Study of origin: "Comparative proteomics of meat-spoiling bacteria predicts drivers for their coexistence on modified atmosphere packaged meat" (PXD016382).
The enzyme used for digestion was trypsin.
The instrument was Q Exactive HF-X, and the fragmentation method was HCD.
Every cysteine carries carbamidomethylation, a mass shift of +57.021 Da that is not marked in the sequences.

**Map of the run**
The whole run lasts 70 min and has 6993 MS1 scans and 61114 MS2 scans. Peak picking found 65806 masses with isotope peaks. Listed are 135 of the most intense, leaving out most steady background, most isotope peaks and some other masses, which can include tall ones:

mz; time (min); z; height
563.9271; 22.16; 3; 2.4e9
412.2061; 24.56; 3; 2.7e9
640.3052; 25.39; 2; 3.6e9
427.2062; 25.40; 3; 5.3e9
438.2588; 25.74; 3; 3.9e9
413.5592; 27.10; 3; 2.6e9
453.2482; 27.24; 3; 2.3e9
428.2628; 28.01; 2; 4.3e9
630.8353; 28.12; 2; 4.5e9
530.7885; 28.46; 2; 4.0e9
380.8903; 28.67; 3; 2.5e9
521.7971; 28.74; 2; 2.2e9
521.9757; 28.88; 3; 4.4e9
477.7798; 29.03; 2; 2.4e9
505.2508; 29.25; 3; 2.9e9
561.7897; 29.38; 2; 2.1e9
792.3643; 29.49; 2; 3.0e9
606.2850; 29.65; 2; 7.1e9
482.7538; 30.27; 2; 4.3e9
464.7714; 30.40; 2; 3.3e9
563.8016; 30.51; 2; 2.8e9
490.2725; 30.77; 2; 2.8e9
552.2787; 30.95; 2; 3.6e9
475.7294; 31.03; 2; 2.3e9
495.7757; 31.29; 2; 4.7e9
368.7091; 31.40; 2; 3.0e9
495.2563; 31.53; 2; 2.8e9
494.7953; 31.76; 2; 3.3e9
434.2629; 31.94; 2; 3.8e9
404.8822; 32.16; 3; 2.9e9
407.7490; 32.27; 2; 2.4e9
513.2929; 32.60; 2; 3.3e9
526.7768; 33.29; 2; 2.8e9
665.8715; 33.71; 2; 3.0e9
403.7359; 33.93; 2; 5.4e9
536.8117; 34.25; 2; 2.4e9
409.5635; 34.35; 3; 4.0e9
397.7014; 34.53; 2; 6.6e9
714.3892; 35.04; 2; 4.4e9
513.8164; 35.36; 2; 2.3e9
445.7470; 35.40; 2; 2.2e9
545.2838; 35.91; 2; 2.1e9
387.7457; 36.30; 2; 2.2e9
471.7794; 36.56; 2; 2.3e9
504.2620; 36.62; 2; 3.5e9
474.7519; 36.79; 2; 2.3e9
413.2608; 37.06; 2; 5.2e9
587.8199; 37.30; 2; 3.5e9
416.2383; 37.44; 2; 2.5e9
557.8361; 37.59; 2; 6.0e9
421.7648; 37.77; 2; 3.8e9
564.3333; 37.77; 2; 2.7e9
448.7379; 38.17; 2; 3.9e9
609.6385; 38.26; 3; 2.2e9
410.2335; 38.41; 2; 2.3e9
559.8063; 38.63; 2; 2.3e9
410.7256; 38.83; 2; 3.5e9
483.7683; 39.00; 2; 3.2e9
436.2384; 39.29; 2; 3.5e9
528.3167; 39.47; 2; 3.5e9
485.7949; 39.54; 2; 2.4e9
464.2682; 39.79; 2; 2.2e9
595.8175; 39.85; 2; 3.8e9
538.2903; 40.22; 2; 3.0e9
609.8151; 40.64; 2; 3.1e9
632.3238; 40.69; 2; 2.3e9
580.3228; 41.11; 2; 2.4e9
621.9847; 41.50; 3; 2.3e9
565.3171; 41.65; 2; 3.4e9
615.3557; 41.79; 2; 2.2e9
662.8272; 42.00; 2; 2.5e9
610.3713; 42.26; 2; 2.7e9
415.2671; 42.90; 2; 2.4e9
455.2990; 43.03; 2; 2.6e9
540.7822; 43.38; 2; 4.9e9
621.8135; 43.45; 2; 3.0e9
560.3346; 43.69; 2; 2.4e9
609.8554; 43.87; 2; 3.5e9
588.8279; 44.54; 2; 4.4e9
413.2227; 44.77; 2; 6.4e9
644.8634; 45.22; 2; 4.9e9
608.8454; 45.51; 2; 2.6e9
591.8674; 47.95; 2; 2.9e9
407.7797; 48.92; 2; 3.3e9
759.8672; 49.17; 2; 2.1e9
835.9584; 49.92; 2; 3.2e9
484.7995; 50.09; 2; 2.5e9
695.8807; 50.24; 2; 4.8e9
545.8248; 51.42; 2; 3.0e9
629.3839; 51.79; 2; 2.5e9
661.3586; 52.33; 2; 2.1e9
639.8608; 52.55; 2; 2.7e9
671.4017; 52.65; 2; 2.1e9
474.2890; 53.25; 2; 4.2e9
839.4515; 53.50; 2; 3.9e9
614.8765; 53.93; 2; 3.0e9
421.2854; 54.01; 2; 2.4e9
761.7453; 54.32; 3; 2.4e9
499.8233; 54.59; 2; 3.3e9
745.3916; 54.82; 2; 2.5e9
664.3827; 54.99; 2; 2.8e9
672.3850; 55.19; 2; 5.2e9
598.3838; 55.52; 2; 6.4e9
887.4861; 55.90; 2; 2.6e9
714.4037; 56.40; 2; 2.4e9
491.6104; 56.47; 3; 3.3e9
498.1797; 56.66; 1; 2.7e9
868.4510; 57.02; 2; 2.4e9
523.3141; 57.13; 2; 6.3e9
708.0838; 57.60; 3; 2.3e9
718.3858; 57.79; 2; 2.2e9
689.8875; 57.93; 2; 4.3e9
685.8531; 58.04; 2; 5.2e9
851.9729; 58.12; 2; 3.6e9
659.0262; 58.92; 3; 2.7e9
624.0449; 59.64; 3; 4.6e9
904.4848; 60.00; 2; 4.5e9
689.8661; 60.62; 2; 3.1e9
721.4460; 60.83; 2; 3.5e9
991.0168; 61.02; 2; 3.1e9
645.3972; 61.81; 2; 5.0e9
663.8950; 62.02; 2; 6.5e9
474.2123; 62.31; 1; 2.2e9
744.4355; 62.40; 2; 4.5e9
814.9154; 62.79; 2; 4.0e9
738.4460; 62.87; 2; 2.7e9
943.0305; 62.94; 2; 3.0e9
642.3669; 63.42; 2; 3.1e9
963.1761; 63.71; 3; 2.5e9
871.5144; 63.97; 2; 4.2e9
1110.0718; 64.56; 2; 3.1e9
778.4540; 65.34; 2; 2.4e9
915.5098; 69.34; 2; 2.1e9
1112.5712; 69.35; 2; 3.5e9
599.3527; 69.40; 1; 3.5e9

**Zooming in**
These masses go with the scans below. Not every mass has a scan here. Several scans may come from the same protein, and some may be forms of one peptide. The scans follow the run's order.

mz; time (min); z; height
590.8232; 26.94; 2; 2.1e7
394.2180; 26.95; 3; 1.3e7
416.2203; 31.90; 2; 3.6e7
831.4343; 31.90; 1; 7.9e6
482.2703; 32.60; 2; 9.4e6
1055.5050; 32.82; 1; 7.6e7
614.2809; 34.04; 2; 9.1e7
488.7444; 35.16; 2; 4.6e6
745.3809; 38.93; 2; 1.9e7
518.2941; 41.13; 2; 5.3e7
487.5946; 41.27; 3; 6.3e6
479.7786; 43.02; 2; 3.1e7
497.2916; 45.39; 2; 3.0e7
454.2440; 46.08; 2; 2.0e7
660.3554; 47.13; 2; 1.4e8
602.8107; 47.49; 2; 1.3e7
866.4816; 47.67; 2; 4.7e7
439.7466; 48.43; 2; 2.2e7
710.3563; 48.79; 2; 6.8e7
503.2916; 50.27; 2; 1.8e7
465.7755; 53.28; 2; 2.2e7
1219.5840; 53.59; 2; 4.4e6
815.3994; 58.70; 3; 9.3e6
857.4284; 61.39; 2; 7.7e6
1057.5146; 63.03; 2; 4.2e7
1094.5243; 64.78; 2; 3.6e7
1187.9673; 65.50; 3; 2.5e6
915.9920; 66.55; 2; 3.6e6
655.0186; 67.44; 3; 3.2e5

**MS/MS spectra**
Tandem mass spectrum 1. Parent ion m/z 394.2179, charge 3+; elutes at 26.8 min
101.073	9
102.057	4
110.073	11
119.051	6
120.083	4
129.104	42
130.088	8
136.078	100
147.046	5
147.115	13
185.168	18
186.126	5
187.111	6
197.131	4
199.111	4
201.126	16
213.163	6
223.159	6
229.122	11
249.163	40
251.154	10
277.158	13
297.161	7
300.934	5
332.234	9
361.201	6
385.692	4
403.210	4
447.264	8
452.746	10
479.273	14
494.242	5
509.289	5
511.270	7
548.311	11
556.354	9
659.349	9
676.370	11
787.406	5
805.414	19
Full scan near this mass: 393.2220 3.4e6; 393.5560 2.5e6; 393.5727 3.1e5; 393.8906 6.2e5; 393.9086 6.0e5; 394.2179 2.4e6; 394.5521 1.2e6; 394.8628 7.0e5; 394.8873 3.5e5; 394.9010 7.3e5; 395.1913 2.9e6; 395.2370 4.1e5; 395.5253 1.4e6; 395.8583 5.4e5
Peak identities: 101.073 (immonium Q), 102.057 (immonium E), 129.104 (y1-H2O), 130.088 (y1-NH3), 136.078 (immonium Y), 147.115 (y1), 185.168 (internal-LV-CO), 186.126 (internal-GK), 201.126 (internal-VE-CO), 213.163 (internal-LV), 229.122 (internal-VE), 249.163 (a2), 277.158 (b2), 332.234 (y3), 403.210 (y7++), 447.264 (y4), 452.746 (y8++), 509.289 (y9++), 548.311 (y5), 659.349 (y6-NH3), 676.370 (y6), 787.406 (y7-H2O), 805.414 (y7)
Ranking:
1) YLVEQTDGKK | 0.99
From: Glutathione peroxidase (CKN69_00690, A0A2R7ZY97)

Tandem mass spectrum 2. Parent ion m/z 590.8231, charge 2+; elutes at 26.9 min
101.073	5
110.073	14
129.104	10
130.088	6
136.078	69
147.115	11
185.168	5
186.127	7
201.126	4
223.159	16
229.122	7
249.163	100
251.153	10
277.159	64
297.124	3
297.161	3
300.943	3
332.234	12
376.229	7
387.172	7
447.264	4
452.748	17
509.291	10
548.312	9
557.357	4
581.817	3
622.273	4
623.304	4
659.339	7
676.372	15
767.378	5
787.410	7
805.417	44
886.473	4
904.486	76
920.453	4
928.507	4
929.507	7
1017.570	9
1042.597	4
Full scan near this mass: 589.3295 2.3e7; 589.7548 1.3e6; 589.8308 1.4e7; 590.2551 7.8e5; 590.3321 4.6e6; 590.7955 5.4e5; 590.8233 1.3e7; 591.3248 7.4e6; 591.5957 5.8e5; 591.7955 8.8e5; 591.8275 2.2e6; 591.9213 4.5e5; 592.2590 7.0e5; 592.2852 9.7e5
The same neutral mass as scan 1, in a different charge state and at about the same time. Shared peaks include that scan's y1, y3, y4, y5, y6, y7, y8++ and y9++.
Peak identities: 101.073 (immonium Q), 129.104 (y1-H2O), 130.088 (y1-NH3), 136.078 (immonium Y), 147.115 (y1), 186.127 (internal-GK), 201.126 (internal-VE-CO), 229.122 (internal-VE), 249.163 (a2), 277.159 (b2), 332.234 (y3), 376.229 (b3), 447.264 (y4), 452.748 (y8++), 509.291 (y9++), 548.312 (y5), 581.817 (precursor-H2O++), 676.372 (y6), 787.410 (y7-H2O), 805.417 (y7), 886.473 (y8-H2O), 904.486 (y8), 1017.570 (y9)
Ranking:
1) YLVEQTDGKK | 0.99
From: Glutathione peroxidase (CKN69_00690, A0A2R7ZY97)

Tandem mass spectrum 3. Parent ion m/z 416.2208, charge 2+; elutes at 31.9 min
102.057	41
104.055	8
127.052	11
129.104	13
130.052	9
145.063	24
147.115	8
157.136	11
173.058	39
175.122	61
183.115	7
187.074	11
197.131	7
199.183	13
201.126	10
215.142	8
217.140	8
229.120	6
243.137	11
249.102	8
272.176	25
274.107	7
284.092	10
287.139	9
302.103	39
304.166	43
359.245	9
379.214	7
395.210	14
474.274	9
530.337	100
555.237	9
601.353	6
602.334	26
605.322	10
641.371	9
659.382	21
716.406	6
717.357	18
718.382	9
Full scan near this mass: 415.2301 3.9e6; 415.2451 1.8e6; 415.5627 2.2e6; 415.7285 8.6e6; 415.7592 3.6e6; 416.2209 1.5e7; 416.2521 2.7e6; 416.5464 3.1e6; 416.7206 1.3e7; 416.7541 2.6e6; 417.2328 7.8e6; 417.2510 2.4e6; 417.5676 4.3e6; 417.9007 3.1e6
Peak identities: 102.057 (immonium E), 145.063 (a2), 173.058 (b2), 175.122 (y1), 187.074 (internal-GE), 215.142 (internal-EL-CO), 243.137 (internal-EL), 274.107 (a3), 284.092 (b3-H2O), 287.139 (y2-NH3), 302.103 (b3), 304.166 (y2), 530.337 (y4), 641.371 (y5-H2O), 659.382 (y5), 716.406 (y6)
Ranking:
1) DGELIER | 0.98
From: Glutathione peroxidase (CKN69_00690, A0A2R7ZY97)

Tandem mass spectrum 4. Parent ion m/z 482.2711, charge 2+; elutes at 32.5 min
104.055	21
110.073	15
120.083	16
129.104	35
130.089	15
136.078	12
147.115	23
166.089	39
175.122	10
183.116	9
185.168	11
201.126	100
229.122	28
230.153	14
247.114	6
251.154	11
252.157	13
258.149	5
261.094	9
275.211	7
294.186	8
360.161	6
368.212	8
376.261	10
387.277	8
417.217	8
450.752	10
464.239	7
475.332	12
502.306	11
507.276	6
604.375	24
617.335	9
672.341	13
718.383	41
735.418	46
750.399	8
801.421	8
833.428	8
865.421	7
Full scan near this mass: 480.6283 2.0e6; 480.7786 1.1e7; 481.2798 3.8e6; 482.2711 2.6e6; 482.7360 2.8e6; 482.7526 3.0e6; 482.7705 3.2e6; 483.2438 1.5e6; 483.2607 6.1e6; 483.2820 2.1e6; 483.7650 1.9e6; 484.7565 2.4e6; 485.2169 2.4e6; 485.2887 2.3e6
Peak identities: 104.055 (immonium M), 129.104 (y1-H2O), 130.089 (y1-NH3), 147.115 (y1), 201.126 (a2), 229.122 (b2), 230.153 (internal-TK), 261.094 (internal-ME), 275.211 (y2), 360.161 (b3), 368.212 (y6++), 376.261 (y3), 475.332 (y4), 604.375 (y5), 735.418 (y6)
Ranking:
1) DLMEVTKK | 0.99
From: Chorismate mutase (CKN69_04955, A0A5F0MFP6)

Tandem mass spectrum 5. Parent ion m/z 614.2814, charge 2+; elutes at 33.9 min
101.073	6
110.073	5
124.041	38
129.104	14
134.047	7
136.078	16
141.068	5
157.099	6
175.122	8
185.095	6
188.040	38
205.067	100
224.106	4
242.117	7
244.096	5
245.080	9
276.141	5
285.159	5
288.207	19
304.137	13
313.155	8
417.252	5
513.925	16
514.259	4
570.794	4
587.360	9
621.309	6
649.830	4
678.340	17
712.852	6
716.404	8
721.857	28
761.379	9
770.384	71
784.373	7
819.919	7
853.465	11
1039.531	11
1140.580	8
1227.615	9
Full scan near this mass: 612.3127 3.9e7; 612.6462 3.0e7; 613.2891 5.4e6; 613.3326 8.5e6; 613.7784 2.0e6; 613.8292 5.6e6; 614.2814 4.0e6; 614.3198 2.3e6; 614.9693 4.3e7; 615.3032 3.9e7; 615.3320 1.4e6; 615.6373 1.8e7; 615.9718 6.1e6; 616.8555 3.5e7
Peak identities: 110.073 (immonium H), 134.047 (y1), 136.078 (immonium Y), 244.096 (y2-H2O), 245.080 (y2-NH3), 621.309 (b6-H2O), 784.373 (b7-H2O)
Ranking:
1) EGTTIHYYQD at M+1 | 0.45
From: PTS sorbitol transporter subunit IIA (CKN69_05650, A0A2R8A2D2), if the peptide is right

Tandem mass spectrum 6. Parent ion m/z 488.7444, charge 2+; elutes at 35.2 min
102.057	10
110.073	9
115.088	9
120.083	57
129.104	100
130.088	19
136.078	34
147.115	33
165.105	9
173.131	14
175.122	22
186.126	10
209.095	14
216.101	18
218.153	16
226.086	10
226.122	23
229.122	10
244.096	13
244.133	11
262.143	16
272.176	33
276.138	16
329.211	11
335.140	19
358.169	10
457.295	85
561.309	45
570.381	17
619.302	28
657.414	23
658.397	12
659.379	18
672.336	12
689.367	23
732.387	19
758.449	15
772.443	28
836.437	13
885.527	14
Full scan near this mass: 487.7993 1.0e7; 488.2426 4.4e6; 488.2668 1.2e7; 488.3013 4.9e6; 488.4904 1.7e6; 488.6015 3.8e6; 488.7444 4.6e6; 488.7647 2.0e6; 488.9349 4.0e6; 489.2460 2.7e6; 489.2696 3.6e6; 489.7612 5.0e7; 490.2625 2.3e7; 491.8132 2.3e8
Peak identities: 102.057 (immonium E), 129.104 (y1-H2O), 130.088 (y1-NH3), 147.115 (y1), 216.101 (a2), 226.086 (b2-H2O), 244.096 (b2), 244.133 (y2-H2O), 262.143 (y2), 619.302 (y5), 732.387 (y6)
Ranking:
1) NEIDELDK at M+1 | 0.98
From: Chorismate mutase (CKN69_04955, A0A5F0MFP6)

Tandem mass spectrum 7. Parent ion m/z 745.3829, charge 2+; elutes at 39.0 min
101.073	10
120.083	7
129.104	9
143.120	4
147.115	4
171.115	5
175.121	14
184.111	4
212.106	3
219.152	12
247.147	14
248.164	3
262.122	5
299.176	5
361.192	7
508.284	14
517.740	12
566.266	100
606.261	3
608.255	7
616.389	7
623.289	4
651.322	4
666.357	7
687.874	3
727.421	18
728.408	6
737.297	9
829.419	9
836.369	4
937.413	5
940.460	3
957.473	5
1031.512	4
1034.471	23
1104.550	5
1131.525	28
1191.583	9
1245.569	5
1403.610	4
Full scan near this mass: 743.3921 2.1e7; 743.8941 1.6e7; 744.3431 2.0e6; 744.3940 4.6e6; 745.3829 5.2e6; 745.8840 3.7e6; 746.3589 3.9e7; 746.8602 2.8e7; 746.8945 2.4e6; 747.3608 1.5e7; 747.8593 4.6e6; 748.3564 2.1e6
Peak identities: 101.073 (immonium Q), 120.083 (immonium F), 129.104 (y1-H2O), 143.120 (a2), 147.115 (y1), 171.115 (b2), 248.164 (y2), 299.176 (b3), 508.284 (y4), 651.322 (y11-H2O++), 666.357 (y6), 829.419 (y7), 940.460 (y8-NH3), 957.473 (y8), 1104.550 (y9), 1191.583 (y10)
Ranking:
1) VAQSFQYGTPYTK | 0.99
From: Anaerobic ribonucleoside-triphosphate reductase-activating protein (nrdG, A0AAW8RCM1)
Probably co-isolated: VFNPPTVEGTCDR, 2+, precursor 746.36. Ions: 175.121 (y1), 247.147 (b2), 361.192 (b3), 608.255 (y5), 737.297 (y6), 836.369 (y7), 937.413 (y8), 1034.471 (y9), 1131.525 (y10), 1245.569 (y11)

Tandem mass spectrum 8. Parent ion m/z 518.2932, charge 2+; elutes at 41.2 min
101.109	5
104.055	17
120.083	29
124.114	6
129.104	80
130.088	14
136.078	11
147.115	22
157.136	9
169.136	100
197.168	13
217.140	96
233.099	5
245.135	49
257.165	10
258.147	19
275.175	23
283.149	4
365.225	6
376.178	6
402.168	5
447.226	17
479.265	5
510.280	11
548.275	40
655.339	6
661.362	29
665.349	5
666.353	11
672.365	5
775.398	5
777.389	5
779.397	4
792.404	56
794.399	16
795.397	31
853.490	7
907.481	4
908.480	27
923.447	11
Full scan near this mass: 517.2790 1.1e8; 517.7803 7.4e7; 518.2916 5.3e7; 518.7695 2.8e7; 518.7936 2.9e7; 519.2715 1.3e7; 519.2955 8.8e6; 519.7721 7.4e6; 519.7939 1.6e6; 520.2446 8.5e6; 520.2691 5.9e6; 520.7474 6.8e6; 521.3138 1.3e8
Peak identities: 101.109 (a1), 120.083 (immonium F), 129.104 (y1-H2O), 130.088 (y1-NH3), 147.115 (y1), 365.225 (y3), 479.265 (y4), 665.349 (y5), 794.399 (y6), 907.481 (y7)
Ranking:
1) KIEWNFAK | 0.90
From: Glutathione peroxidase (CKN69_00690, A0A2R7ZY97)
Probably co-isolated: LMMLTGDQK, 2+, precursor 518.77. Ions: 245.135 (b2), 275.175 (y2), 376.178 (b3), 447.226 (y4), 548.275 (y5), 661.362 (y6), 792.404 (y7), 923.447 (y8)

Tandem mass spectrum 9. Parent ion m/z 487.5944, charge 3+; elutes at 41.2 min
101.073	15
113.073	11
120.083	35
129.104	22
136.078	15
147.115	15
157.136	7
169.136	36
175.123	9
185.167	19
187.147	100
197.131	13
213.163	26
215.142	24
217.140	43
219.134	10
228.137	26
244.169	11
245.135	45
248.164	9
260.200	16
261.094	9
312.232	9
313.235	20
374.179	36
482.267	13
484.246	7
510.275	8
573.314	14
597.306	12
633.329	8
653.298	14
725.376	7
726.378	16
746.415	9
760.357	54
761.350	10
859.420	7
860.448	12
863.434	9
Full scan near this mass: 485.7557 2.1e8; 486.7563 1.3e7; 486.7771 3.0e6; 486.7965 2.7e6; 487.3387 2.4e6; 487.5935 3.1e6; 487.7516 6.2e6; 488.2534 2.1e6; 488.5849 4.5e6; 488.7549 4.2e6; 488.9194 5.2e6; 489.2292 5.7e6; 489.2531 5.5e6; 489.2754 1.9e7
Peak identities: 101.073 (a1), 120.083 (immonium F), 653.298 (y5), 863.434 (y7)
Ranking:
1) QKNNLPIFDESR | 0.60
From: Chorismate mutase (CKN69_04955, A0A5F0MFP6), if the peptide is right

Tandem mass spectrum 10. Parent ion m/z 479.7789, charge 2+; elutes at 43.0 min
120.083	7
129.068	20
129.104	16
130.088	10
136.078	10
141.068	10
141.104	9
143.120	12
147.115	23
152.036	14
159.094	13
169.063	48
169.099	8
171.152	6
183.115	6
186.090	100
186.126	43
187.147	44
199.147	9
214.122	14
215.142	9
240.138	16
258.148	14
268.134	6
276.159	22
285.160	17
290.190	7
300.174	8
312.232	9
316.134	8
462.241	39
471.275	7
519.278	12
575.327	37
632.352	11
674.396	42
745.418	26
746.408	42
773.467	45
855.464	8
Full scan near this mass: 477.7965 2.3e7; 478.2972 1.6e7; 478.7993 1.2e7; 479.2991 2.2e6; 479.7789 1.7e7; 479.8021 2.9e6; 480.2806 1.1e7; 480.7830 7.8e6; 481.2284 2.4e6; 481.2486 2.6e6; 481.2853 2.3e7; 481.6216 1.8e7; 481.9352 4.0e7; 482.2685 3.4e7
Peak identities: 129.104 (y1-H2O), 130.088 (y1-NH3), 147.115 (y1), 159.094 (immonium W), 169.063 (b2-NH3), 171.152 (internal-VV-CO), 186.090 (b2), 199.147 (internal-VV), 258.148 (y2-H2O), 268.134 (b3-NH3), 276.159 (y2), 285.160 (b3), 300.174 (internal-LW), 312.232 (internal-VVL), 316.134 (internal-WE), 462.241 (y3), 575.327 (y4), 674.396 (y5), 773.467 (y6)
Ranking:
1) GQVVLWEK | 0.99
From: Anaerobic ribonucleoside-triphosphate reductase-activating protein (nrdG, A0AAW8RCM1)

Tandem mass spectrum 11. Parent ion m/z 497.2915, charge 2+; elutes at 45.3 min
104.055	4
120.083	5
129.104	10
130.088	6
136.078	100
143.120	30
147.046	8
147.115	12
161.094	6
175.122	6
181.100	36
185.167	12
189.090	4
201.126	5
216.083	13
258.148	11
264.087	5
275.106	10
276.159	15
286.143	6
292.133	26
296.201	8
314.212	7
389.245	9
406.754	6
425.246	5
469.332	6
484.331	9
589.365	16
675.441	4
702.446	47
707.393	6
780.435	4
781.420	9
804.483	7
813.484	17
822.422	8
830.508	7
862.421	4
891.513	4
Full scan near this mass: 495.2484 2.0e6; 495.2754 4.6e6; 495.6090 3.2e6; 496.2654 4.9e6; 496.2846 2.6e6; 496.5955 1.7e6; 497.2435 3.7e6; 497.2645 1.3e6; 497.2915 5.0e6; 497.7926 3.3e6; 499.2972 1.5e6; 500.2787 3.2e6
Peak identities: 129.104 (y1-H2O), 130.088 (y1-NH3), 136.078 (immonium Y), 147.115 (y1), 201.126 (internal-LS), 258.148 (y2-H2O), 275.106 (b2-NH3), 276.159 (y2), 292.133 (b2), 296.201 (internal-LSL-H2O), 314.212 (internal-LSL), 389.245 (y3), 406.754 (y7-H2O++), 589.365 (y5), 702.446 (y6), 813.484 (y7-NH3), 830.508 (y7)
Ranking:
1) YQLSLIEK | 0.98
From: Chorismate mutase (CKN69_04955, A0A5F0MFP6)

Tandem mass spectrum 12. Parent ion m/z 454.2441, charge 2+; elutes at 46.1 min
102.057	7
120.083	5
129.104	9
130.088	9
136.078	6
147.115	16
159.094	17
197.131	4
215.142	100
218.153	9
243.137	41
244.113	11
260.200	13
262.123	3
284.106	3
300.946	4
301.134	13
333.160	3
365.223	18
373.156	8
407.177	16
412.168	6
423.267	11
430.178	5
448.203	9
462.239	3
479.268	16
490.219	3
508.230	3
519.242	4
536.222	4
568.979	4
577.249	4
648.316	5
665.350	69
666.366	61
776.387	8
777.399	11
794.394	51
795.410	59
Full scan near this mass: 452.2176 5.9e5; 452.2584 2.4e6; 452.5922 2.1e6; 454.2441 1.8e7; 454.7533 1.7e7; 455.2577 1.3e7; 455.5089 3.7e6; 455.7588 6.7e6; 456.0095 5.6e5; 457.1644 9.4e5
Compared with scan 8, the neutral mass is about 128.10 Da lighter. Recurring here: scan 8's y1, y3, y4, y5 and y6.
Peak identities: 102.057 (immonium E), 120.083 (immonium F), 129.104 (y1-H2O), 130.088 (y1-NH3), 147.115 (y1), 159.094 (immonium W), 215.142 (a2), 218.153 (y2), 243.137 (b2), 262.123 (internal-NF), 301.134 (internal-WN), 333.160 (internal-NFA), 365.223 (y3), 412.168 (internal-EWN-H2O), 430.178 (internal-EWN), 448.203 (internal-WNF), 462.239 (y4-NH3), 479.268 (y4), 519.242 (internal-WNFA), 577.249 (internal-EWNF), 665.350 (y5), 776.387 (y6-H2O), 794.394 (y6)
Ranking:
1) IEWNFAK | 0.99
From: Glutathione peroxidase (CKN69_00690, A0A2R7ZY97)

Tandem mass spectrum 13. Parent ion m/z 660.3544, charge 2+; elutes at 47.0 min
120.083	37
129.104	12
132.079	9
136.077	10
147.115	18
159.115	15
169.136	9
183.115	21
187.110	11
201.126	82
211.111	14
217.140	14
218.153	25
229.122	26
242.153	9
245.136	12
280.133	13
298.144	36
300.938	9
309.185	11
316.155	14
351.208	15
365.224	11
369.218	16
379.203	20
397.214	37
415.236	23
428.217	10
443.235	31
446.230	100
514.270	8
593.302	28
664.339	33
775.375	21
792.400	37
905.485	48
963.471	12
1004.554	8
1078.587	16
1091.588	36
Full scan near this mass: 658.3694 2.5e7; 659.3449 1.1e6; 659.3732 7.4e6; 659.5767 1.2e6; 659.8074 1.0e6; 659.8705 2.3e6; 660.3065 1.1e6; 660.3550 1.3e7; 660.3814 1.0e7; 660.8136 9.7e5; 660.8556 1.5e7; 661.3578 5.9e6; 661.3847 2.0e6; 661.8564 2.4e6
Peak identities: 120.083 (immonium F), 129.104 (y1-H2O), 147.115 (y1), 159.115 (internal-VS-CO), 187.110 (internal-VS), 201.126 (a2), 211.111 (b2-H2O), 229.122 (b2), 242.153 (internal-IQ), 298.144 (b3-H2O), 316.155 (b3), 397.214 (b4-H2O), 428.217 (y4-H2O), 446.230 (y4), 593.302 (y5), 664.339 (y6), 775.375 (y7-NH3), 792.400 (y7), 905.485 (y8), 1004.554 (y9), 1091.588 (y10)
Ranking:
1) EVSVIQAFPSDK | 0.99
From: PTS sorbitol transporter subunit IIA (CKN69_05650, A0A2R8A2D2)

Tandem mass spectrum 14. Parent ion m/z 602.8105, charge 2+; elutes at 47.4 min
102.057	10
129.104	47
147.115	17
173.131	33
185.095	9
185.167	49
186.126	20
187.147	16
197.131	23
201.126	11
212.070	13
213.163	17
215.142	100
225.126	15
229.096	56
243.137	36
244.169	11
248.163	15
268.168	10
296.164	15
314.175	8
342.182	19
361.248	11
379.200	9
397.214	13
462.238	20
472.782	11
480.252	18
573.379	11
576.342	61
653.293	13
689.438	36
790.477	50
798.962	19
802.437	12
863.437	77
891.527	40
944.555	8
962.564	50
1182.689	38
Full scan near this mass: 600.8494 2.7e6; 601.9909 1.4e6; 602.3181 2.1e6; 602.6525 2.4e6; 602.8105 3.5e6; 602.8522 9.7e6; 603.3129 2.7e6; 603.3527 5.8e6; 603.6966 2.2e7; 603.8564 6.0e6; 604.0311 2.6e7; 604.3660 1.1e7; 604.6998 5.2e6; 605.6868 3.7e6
Peak identities: 102.057 (immonium E), 212.070 (b2-NH3), 229.096 (b2), 342.182 (b3), 480.252 (y8-NH3++), 653.293 (y5), 863.437 (y7)
Ranking:
1) NNLPIFDESR | 0.90
From: Chorismate mutase (CKN69_04955, A0A5F0MFP6)

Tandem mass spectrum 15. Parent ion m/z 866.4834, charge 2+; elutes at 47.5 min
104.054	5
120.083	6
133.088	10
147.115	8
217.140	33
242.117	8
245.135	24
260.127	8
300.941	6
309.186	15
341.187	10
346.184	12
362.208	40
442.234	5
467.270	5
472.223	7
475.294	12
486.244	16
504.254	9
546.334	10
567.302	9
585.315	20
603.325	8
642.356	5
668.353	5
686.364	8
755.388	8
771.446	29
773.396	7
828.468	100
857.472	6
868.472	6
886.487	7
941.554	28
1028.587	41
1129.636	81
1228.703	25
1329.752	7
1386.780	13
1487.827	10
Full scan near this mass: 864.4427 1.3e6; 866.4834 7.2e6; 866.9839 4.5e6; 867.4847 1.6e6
Peak identities: 104.054 (immonium M), 147.115 (y1), 217.140 (a2), 242.117 (internal-TGT-H2O), 245.135 (b2), 260.127 (internal-TGT), 346.184 (b3), 362.208 (y3), 475.294 (y4), 486.244 (b5-H2O), 504.254 (b5), 546.334 (y5), 585.315 (b6-H2O), 603.325 (b6), 686.364 (b7-H2O), 771.446 (y7), 773.396 (b8-H2O), 828.468 (y8), 857.472 (precursor-H2O++), 886.487 (b9-H2O), 941.554 (y9), 1028.587 (y10), 1129.636 (y11), 1228.703 (y12), 1329.752 (y13), 1386.780 (y14), 1487.827 (y15)
Ranking:
1) MLTGTVTSIGPQAISQK | 0.99
From: PTS sorbitol transporter subunit IIA (CKN69_05650, A0A2R8A2D2)

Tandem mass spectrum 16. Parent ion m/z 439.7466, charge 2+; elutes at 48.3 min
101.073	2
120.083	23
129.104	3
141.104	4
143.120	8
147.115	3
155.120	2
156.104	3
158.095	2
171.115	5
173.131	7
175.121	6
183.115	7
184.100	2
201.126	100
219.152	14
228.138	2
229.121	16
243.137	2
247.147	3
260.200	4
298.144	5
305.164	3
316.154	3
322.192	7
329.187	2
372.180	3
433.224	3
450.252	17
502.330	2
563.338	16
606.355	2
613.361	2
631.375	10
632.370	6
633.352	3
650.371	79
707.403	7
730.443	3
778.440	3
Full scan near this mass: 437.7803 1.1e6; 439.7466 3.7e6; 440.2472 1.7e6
Peak identities: 101.073 (immonium Q), 120.083 (immonium F), 158.095 (y1-NH3), 175.121 (y1), 201.126 (a2), 229.121 (b2), 298.144 (b3-H2O), 305.164 (y2-NH3), 316.154 (b3), 322.192 (y2), 329.187 (internal-SLQ), 433.224 (y3-NH3), 450.252 (y3), 563.338 (y4), 650.371 (y5)
Ranking:
1) DLSLQFR | 0.98
From: Anaerobic ribonucleoside-triphosphate reductase-activating protein (nrdG, A0AAW8RCM1)

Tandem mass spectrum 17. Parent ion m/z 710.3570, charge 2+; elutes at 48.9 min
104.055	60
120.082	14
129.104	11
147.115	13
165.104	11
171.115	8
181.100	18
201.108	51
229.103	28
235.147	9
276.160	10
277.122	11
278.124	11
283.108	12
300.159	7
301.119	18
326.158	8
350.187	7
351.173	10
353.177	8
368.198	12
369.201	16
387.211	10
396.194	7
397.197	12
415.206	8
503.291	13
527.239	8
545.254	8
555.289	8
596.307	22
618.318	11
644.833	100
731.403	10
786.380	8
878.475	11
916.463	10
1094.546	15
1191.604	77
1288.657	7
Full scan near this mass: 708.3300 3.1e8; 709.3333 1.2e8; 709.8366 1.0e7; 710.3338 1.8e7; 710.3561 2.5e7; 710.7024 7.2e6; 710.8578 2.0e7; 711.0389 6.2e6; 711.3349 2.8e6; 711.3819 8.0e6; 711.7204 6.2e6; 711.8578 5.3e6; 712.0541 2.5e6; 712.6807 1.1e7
Peak identities: 104.055 (immonium M), 120.082 (immonium F), 129.104 (y1-H2O), 147.115 (y1), 201.108 (a2), 229.103 (b2), 276.160 (y2), 277.122 (internal-EF), 326.158 (b3), 503.291 (y4), 596.307 (y10++), 618.318 (y5), 644.833 (y11++), 731.403 (y6), 878.475 (y7), 1094.546 (y9), 1191.604 (y10), 1288.657 (y11)
Ranking:
1) MPPSEFIDQVEK | 0.99
From: Glutathione peroxidase (CKN69_00690, A0A2R7ZY97)

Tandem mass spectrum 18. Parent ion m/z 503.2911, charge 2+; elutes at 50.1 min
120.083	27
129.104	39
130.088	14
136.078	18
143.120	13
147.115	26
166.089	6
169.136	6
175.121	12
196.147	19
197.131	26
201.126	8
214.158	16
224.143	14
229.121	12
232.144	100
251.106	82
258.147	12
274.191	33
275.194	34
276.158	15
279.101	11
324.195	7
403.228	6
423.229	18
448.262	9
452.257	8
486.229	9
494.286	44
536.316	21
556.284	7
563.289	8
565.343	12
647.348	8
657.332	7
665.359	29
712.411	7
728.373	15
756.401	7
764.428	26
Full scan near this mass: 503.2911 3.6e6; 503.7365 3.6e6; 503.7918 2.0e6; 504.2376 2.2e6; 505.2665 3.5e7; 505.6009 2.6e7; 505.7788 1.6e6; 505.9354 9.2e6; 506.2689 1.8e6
Peak identities: 120.083 (immonium F), 129.104 (y1-H2O), 130.088 (y1-NH3), 147.115 (y1), 214.158 (a2), 224.143 (b2-H2O), 258.147 (y2-H2O), 276.158 (y2), 324.195 (b3-NH3), 423.229 (y3), 452.257 (b4-H2O), 494.286 (precursor-H2O++), 536.316 (y4), 565.343 (b5-H2O), 647.348 (y5-H2O), 665.359 (y5), 712.411 (b6-H2O), 764.428 (y6)
Ranking:
1) QLVELFEK | 0.99
From: Chorismate mutase (CKN69_04955, A0A5F0MFP6)

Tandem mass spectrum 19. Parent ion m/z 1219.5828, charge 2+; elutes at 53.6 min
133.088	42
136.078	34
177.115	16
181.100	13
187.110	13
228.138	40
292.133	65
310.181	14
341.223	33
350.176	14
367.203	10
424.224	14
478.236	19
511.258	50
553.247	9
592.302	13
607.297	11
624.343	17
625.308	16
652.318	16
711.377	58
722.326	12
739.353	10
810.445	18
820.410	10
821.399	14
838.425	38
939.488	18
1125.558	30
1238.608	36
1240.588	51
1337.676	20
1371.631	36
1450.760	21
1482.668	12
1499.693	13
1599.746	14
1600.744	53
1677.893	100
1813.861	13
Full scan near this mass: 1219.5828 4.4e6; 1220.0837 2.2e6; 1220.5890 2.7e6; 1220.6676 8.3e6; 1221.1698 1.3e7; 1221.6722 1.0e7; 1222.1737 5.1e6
Peak identities: 136.078 (immonium Y), 187.110 (b2), 292.133 (internal-YQ), 310.181 (y2), 350.176 (b3), 424.224 (y3), 478.236 (b4), 511.258 (y4), 553.247 (internal-YQFN), 607.297 (b5-H2O), 624.343 (y5), 625.308 (b5), 711.377 (y6), 722.326 (b6-NH3), 739.353 (b6), 810.445 (y7), 820.410 (b7-H2O), 821.399 (b7-NH3), 838.425 (b7), 939.488 (y8), 1125.558 (y10), 1240.588 (y11), 1371.631 (y12), 1482.668 (y13-NH3), 1499.693 (y13), 1600.744 (y14), 1813.861 (y16)
Ranking:
1) SVYQFNVTQMN[+0.9840]GEEVSLSNYK | 0.99
From: Glutathione peroxidase (CKN69_00690, A0A2R7ZY97)

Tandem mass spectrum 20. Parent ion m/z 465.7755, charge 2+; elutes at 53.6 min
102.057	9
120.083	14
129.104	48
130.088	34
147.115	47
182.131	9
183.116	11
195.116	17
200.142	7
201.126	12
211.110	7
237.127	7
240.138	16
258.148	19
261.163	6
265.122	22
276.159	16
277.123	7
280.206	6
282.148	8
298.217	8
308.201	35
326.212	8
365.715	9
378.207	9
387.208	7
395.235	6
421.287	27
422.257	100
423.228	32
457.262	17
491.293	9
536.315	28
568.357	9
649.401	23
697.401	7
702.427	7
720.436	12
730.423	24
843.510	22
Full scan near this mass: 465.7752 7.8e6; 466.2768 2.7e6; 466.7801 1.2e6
Peak identities: 102.057 (immonium E), 120.083 (immonium F), 129.104 (y1-H2O), 130.088 (y1-NH3), 147.115 (y1), 258.148 (y2-H2O), 276.159 (y2), 378.207 (b4-NH3), 395.235 (b4), 423.228 (y3), 457.262 (precursor-NH3++), 491.293 (b5-NH3), 536.315 (y4)
Ranking:
1) [-17.0265]-QLVALFEK | 0.60
2) [-17.0265]-QVLALFEK | 0.40
From: a variant or close relative of Chorismate mutase (CKN69_04955, A0A5F0MFP6), if the peptide is right

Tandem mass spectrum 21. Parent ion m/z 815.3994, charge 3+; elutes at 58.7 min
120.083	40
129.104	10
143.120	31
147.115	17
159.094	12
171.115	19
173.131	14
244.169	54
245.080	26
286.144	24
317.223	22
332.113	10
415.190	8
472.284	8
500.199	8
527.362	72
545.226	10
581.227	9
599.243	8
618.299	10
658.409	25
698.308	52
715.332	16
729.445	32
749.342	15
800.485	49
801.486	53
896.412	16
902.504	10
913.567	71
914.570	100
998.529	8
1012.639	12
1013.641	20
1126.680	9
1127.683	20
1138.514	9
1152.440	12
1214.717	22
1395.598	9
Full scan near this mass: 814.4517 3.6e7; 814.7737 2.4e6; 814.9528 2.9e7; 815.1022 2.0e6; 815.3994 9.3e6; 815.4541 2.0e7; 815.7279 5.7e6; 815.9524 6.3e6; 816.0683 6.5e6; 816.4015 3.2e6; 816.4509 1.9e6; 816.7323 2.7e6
Peak identities: 120.083 (immonium F), 129.104 (y1-H2O), 147.115 (y1), 244.169 (y2), 500.199 (internal-PCNQ), 618.299 (y5), 698.308 (y11++), 749.342 (y6), 896.412 (y7), 902.504 (b8), 1138.514 (y9), 1395.598 (y11)
Ranking:
1) EKDFVILGFPCNQFMMQDPK | 0.90
From: Glutathione peroxidase (CKN69_00690, A0A2R7ZY97)
Probably co-isolated: GIDESNVLAAMPIGIK, 2+, precursor 814.45. Ions: 171.115 (b2), 286.144 (b3), 317.223 (y3), 415.190 (b4), 527.362 (y5), 658.409 (y6), 715.332 (b7), 729.445 (y7), 800.485 (y8), 913.567 (y9), 1012.639 (y10), 1126.680 (y11)

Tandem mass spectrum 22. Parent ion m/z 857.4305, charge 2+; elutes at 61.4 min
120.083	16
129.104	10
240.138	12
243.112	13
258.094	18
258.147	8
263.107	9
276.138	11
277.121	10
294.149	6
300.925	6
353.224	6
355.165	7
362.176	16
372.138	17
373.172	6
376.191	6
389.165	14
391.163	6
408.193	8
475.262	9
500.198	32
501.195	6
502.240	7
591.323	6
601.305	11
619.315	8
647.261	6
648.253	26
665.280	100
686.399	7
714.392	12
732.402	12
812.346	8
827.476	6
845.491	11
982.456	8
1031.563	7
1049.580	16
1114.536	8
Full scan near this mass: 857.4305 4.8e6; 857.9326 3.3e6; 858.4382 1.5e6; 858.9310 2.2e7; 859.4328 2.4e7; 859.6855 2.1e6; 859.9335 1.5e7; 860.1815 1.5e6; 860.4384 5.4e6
Peak identities: 120.083 (immonium F), 240.138 (b2-H2O), 243.112 (internal-NQ), 258.094 (internal-PC), 258.147 (b2), 263.107 (internal-DF), 276.138 (y2-H2O), 277.121 (y2-NH3), 294.149 (y2), 355.165 (b3-H2O), 362.176 (internal-DFV), 372.138 (internal-PCN), 373.172 (b3), 391.163 (y3-NH3), 408.193 (y3), 475.262 (internal-DFVI), 500.198 (internal-PCNQ), 502.240 (b4-H2O), 591.323 (a5), 601.305 (b5-H2O), 619.315 (b5), 648.253 (y5-NH3), 665.280 (y5), 714.392 (b6-H2O), 732.402 (b6), 812.346 (y6), 827.476 (b7-H2O), 845.491 (b7), 982.456 (y8), 1031.563 (b9-H2O), 1049.580 (b9)
Ranking:
1) EKDFVILGFPCNQF | 0.99
From: Glutathione peroxidase (CKN69_00690, A0A2R7ZY97)

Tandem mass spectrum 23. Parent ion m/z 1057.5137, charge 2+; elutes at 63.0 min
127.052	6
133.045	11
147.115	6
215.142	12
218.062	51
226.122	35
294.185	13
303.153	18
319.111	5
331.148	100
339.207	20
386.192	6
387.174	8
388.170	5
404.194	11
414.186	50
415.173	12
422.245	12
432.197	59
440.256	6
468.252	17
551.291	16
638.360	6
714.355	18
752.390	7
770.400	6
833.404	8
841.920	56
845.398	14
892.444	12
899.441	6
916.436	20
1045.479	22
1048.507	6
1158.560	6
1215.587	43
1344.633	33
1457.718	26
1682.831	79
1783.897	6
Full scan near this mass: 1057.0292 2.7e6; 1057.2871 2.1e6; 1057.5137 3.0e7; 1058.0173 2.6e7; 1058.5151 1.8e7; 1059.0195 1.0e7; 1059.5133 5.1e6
Peak identities: 133.045 (a1), 147.115 (y1), 215.142 (internal-LT), 218.062 (b2), 226.122 (internal-PQ), 294.185 (y2), 303.153 (a3), 331.148 (b3), 339.207 (internal-PQL), 414.186 (b4-H2O), 422.245 (y3), 432.197 (b4), 440.256 (internal-LTPQ), 468.252 (internal-PQLE), 551.291 (y4), 638.360 (internal-PQLEGL), 714.355 (y5), 752.390 (b7-H2O), 770.400 (b7), 833.404 (y14-NH3++), 841.920 (y14++), 845.398 (y6), 892.444 (y15++), 899.441 (b8), 916.436 (y7), 1045.479 (y8), 1048.507 (precursor-H2O++), 1158.560 (y9), 1215.587 (y10), 1344.633 (y11), 1457.718 (y12), 1682.831 (y14), 1783.897 (y15)
Ranking:
1) CGLTPQLEGLEAMYEQFK | 0.99
From: Glutathione peroxidase (CKN69_00690, A0A2R7ZY97)

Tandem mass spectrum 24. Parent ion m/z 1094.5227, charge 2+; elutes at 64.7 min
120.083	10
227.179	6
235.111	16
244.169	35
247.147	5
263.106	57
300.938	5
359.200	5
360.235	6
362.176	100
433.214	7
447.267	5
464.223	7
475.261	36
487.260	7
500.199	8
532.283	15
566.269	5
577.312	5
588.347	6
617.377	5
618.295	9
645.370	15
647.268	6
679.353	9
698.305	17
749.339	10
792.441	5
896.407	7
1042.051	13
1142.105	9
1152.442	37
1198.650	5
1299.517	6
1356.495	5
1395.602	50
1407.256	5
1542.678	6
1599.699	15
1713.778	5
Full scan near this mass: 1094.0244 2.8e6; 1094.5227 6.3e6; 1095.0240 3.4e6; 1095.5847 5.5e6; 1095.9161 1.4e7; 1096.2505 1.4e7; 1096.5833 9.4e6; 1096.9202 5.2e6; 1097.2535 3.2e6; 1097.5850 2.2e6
Peak identities: 120.083 (immonium F), 227.179 (internal-IL), 235.111 (a2), 244.169 (y2), 247.147 (internal-FV), 263.106 (b2), 359.200 (y3), 360.235 (internal-FVI), 362.176 (b3), 447.267 (a4), 475.261 (b4), 487.260 (y4), 500.199 (internal-PCNQ), 588.347 (b5), 617.377 (a6), 618.295 (y5), 645.370 (b6), 647.268 (internal-PCNQF), 698.305 (y11++), 749.339 (y6), 792.441 (b7), 896.407 (y7), 1395.602 (y11), 1542.678 (y12), 1599.699 (y13)
Ranking:
1) DFVILGFPCNQFMMQDPK at M+1 | 0.99
From: Glutathione peroxidase (CKN69_00690, A0A2R7ZY97)

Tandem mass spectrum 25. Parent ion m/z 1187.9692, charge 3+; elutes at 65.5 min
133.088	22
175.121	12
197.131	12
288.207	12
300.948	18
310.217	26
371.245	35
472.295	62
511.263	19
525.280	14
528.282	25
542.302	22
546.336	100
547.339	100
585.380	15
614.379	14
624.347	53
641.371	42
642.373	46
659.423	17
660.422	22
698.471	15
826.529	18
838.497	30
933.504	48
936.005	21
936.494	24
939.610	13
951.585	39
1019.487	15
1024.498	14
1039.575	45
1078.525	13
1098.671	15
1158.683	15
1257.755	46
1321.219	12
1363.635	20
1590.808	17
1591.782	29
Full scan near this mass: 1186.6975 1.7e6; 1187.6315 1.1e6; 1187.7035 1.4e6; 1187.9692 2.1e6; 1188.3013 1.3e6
Peak identities: no assignments
Ranking: none found

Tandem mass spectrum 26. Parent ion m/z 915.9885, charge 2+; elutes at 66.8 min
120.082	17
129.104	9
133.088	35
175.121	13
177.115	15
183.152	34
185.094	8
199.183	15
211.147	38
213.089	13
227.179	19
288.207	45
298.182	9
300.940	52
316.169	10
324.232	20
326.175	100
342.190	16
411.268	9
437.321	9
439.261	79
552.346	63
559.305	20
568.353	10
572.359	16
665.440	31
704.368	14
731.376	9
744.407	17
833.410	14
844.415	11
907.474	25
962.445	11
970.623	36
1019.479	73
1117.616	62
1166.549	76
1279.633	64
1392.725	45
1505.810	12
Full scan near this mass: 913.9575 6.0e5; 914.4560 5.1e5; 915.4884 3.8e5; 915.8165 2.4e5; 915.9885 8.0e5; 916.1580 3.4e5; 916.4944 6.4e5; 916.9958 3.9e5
Peak identities: 120.082 (immonium F), 175.121 (y1), 183.152 (internal-PI-CO), 185.094 (a2), 199.183 (internal-II-CO), 211.147 (internal-PI), 213.089 (b2), 227.179 (internal-II), 288.207 (y2), 298.182 (a3), 324.232 (internal-PII), 326.175 (b3), 411.268 (a4), 437.321 (internal-PIII), 439.261 (b4), 552.346 (b5), 704.368 (y6), 744.407 (y13-H2O++), 833.410 (y7), 907.474 (precursor-NH3++), 1019.479 (y9), 1166.549 (y10), 1279.633 (y11), 1392.725 (y12), 1505.810 (y13)
Ranking:
1) DPIIILFGEEATEDIR | 0.99
From: PTS sorbitol transporter subunit IIA (CKN69_05650, A0A2R8A2D2)

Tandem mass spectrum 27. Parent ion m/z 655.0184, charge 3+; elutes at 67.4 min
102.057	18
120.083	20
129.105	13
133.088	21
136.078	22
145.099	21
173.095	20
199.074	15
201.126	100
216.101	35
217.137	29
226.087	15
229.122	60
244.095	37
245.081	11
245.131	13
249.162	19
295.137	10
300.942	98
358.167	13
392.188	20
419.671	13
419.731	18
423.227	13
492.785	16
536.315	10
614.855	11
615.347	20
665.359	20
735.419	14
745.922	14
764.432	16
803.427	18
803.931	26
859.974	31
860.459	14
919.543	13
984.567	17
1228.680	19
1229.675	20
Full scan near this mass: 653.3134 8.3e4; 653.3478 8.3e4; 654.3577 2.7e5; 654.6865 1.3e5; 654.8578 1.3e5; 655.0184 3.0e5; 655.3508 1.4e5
Peak identities: 102.057 (immonium E), 120.083 (immonium F), 129.105 (y1-H2O), 216.101 (a2), 226.087 (b2-H2O), 244.095 (b2), 358.167 (internal-EID), 423.227 (y3), 536.315 (y4), 665.359 (y5), 745.922 (y12++), 764.432 (y6), 803.427 (y13++), 803.931 (y13++ iso1), 859.974 (y14++)
Ranking:
1) NEIDELDKQLVELFEK at M+1 | 0.90
From: Chorismate mutase (CKN69_04955, A0A5F0MFP6)

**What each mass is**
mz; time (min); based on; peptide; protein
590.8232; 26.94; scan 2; YLVEQTDGKK; Glutathione peroxidase (A0A2R7ZY97)
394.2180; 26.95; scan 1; YLVEQTDGKK; Glutathione peroxidase (A0A2R7ZY97)
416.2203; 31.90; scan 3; DGELIER; Glutathione peroxidase (A0A2R7ZY97)
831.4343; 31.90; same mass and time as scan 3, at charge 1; DGELIER; Glutathione peroxidase (A0A2R7ZY97)
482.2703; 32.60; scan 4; DLMEVTKK; Chorismate mutase (A0A5F0MFP6)
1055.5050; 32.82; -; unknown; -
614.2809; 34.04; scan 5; EGTTIHYYQD at M+1 (only a guess); PTS sorbitol transporter subunit IIA (A0A2R8A2D2), if the peptide is right
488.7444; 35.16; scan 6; NEIDELDK at M+1; Chorismate mutase (A0A5F0MFP6)
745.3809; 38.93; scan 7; VAQSFQYGTPYTK; nrdG
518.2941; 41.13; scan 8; KIEWNFAK; Glutathione peroxidase (A0A2R7ZY97)
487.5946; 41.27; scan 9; QKNNLPIFDESR (uncertain); Chorismate mutase (A0A5F0MFP6), if the peptide is right
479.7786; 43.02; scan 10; GQVVLWEK; nrdG
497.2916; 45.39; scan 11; YQLSLIEK; Chorismate mutase (A0A5F0MFP6)
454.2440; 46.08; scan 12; IEWNFAK; Glutathione peroxidase (A0A2R7ZY97)
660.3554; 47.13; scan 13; EVSVIQAFPSDK; PTS sorbitol transporter subunit IIA (A0A2R8A2D2)
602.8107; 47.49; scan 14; NNLPIFDESR; Chorismate mutase (A0A5F0MFP6)
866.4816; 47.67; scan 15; MLTGTVTSIGPQAISQK; PTS sorbitol transporter subunit IIA (A0A2R8A2D2)
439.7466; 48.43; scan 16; DLSLQFR; nrdG
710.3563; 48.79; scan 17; MPPSEFIDQVEK; Glutathione peroxidase (A0A2R7ZY97)
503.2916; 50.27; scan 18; QLVELFEK; Chorismate mutase (A0A5F0MFP6)
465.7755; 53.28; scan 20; [-17.0265]-QLVALFEK (uncertain); a variant or close relative of Chorismate mutase (A0A5F0MFP6), if the peptide is right
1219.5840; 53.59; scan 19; SVYQFNVTQMN[+0.9840]GEEVSLSNYK; Glutathione peroxidase (A0A2R7ZY97)
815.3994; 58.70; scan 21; EKDFVILGFPCNQFMMQDPK; Glutathione peroxidase (A0A2R7ZY97)
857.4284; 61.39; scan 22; EKDFVILGFPCNQF; Glutathione peroxidase (A0A2R7ZY97)
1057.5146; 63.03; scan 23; CGLTPQLEGLEAMYEQFK; Glutathione peroxidase (A0A2R7ZY97)
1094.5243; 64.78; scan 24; DFVILGFPCNQFMMQDPK at M+1; Glutathione peroxidase (A0A2R7ZY97)
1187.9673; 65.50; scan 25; unknown; -
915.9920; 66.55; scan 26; DPIIILFGEEATEDIR; PTS sorbitol transporter subunit IIA (A0A2R8A2D2)
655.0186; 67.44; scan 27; NEIDELDKQLVELFEK at M+1; Chorismate mutase (A0A5F0MFP6)

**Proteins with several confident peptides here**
- Scans 1, 2, 3, 8, 12, 17, 19, 21, 22, 23 and 24: 10 peptides of Glutathione peroxidase (CKN69_00690, A0A2R7ZY97). These scans cover residues 2-22, 35-72, 108-124, 130-136 and 141-152 of its 156 residues.
- Scans 4, 6, 11, 14, 18 and 27: 6 peptides of Chorismate mutase (CKN69_04955, A0A5F0MFP6). These scans cover residues 7-22, 37-46 and 73-88 of its 88 residues. Scans 9 and 20 may belong here too.
- Scans 7, 10 and 16: 3 peptides of Anaerobic ribonucleoside-triphosphate reductase-activating protein (nrdG, A0AAW8RCM1). These scans cover residues 53-65, 153-159 and 176-183 of its 187 residues.
- Scans 13, 15 and 26: 3 peptides of PTS sorbitol transporter subunit IIA (CKN69_05650, A0A2R8A2D2). These scans cover residues 1-45 of its 120 residues. Scan 5 may belong here too.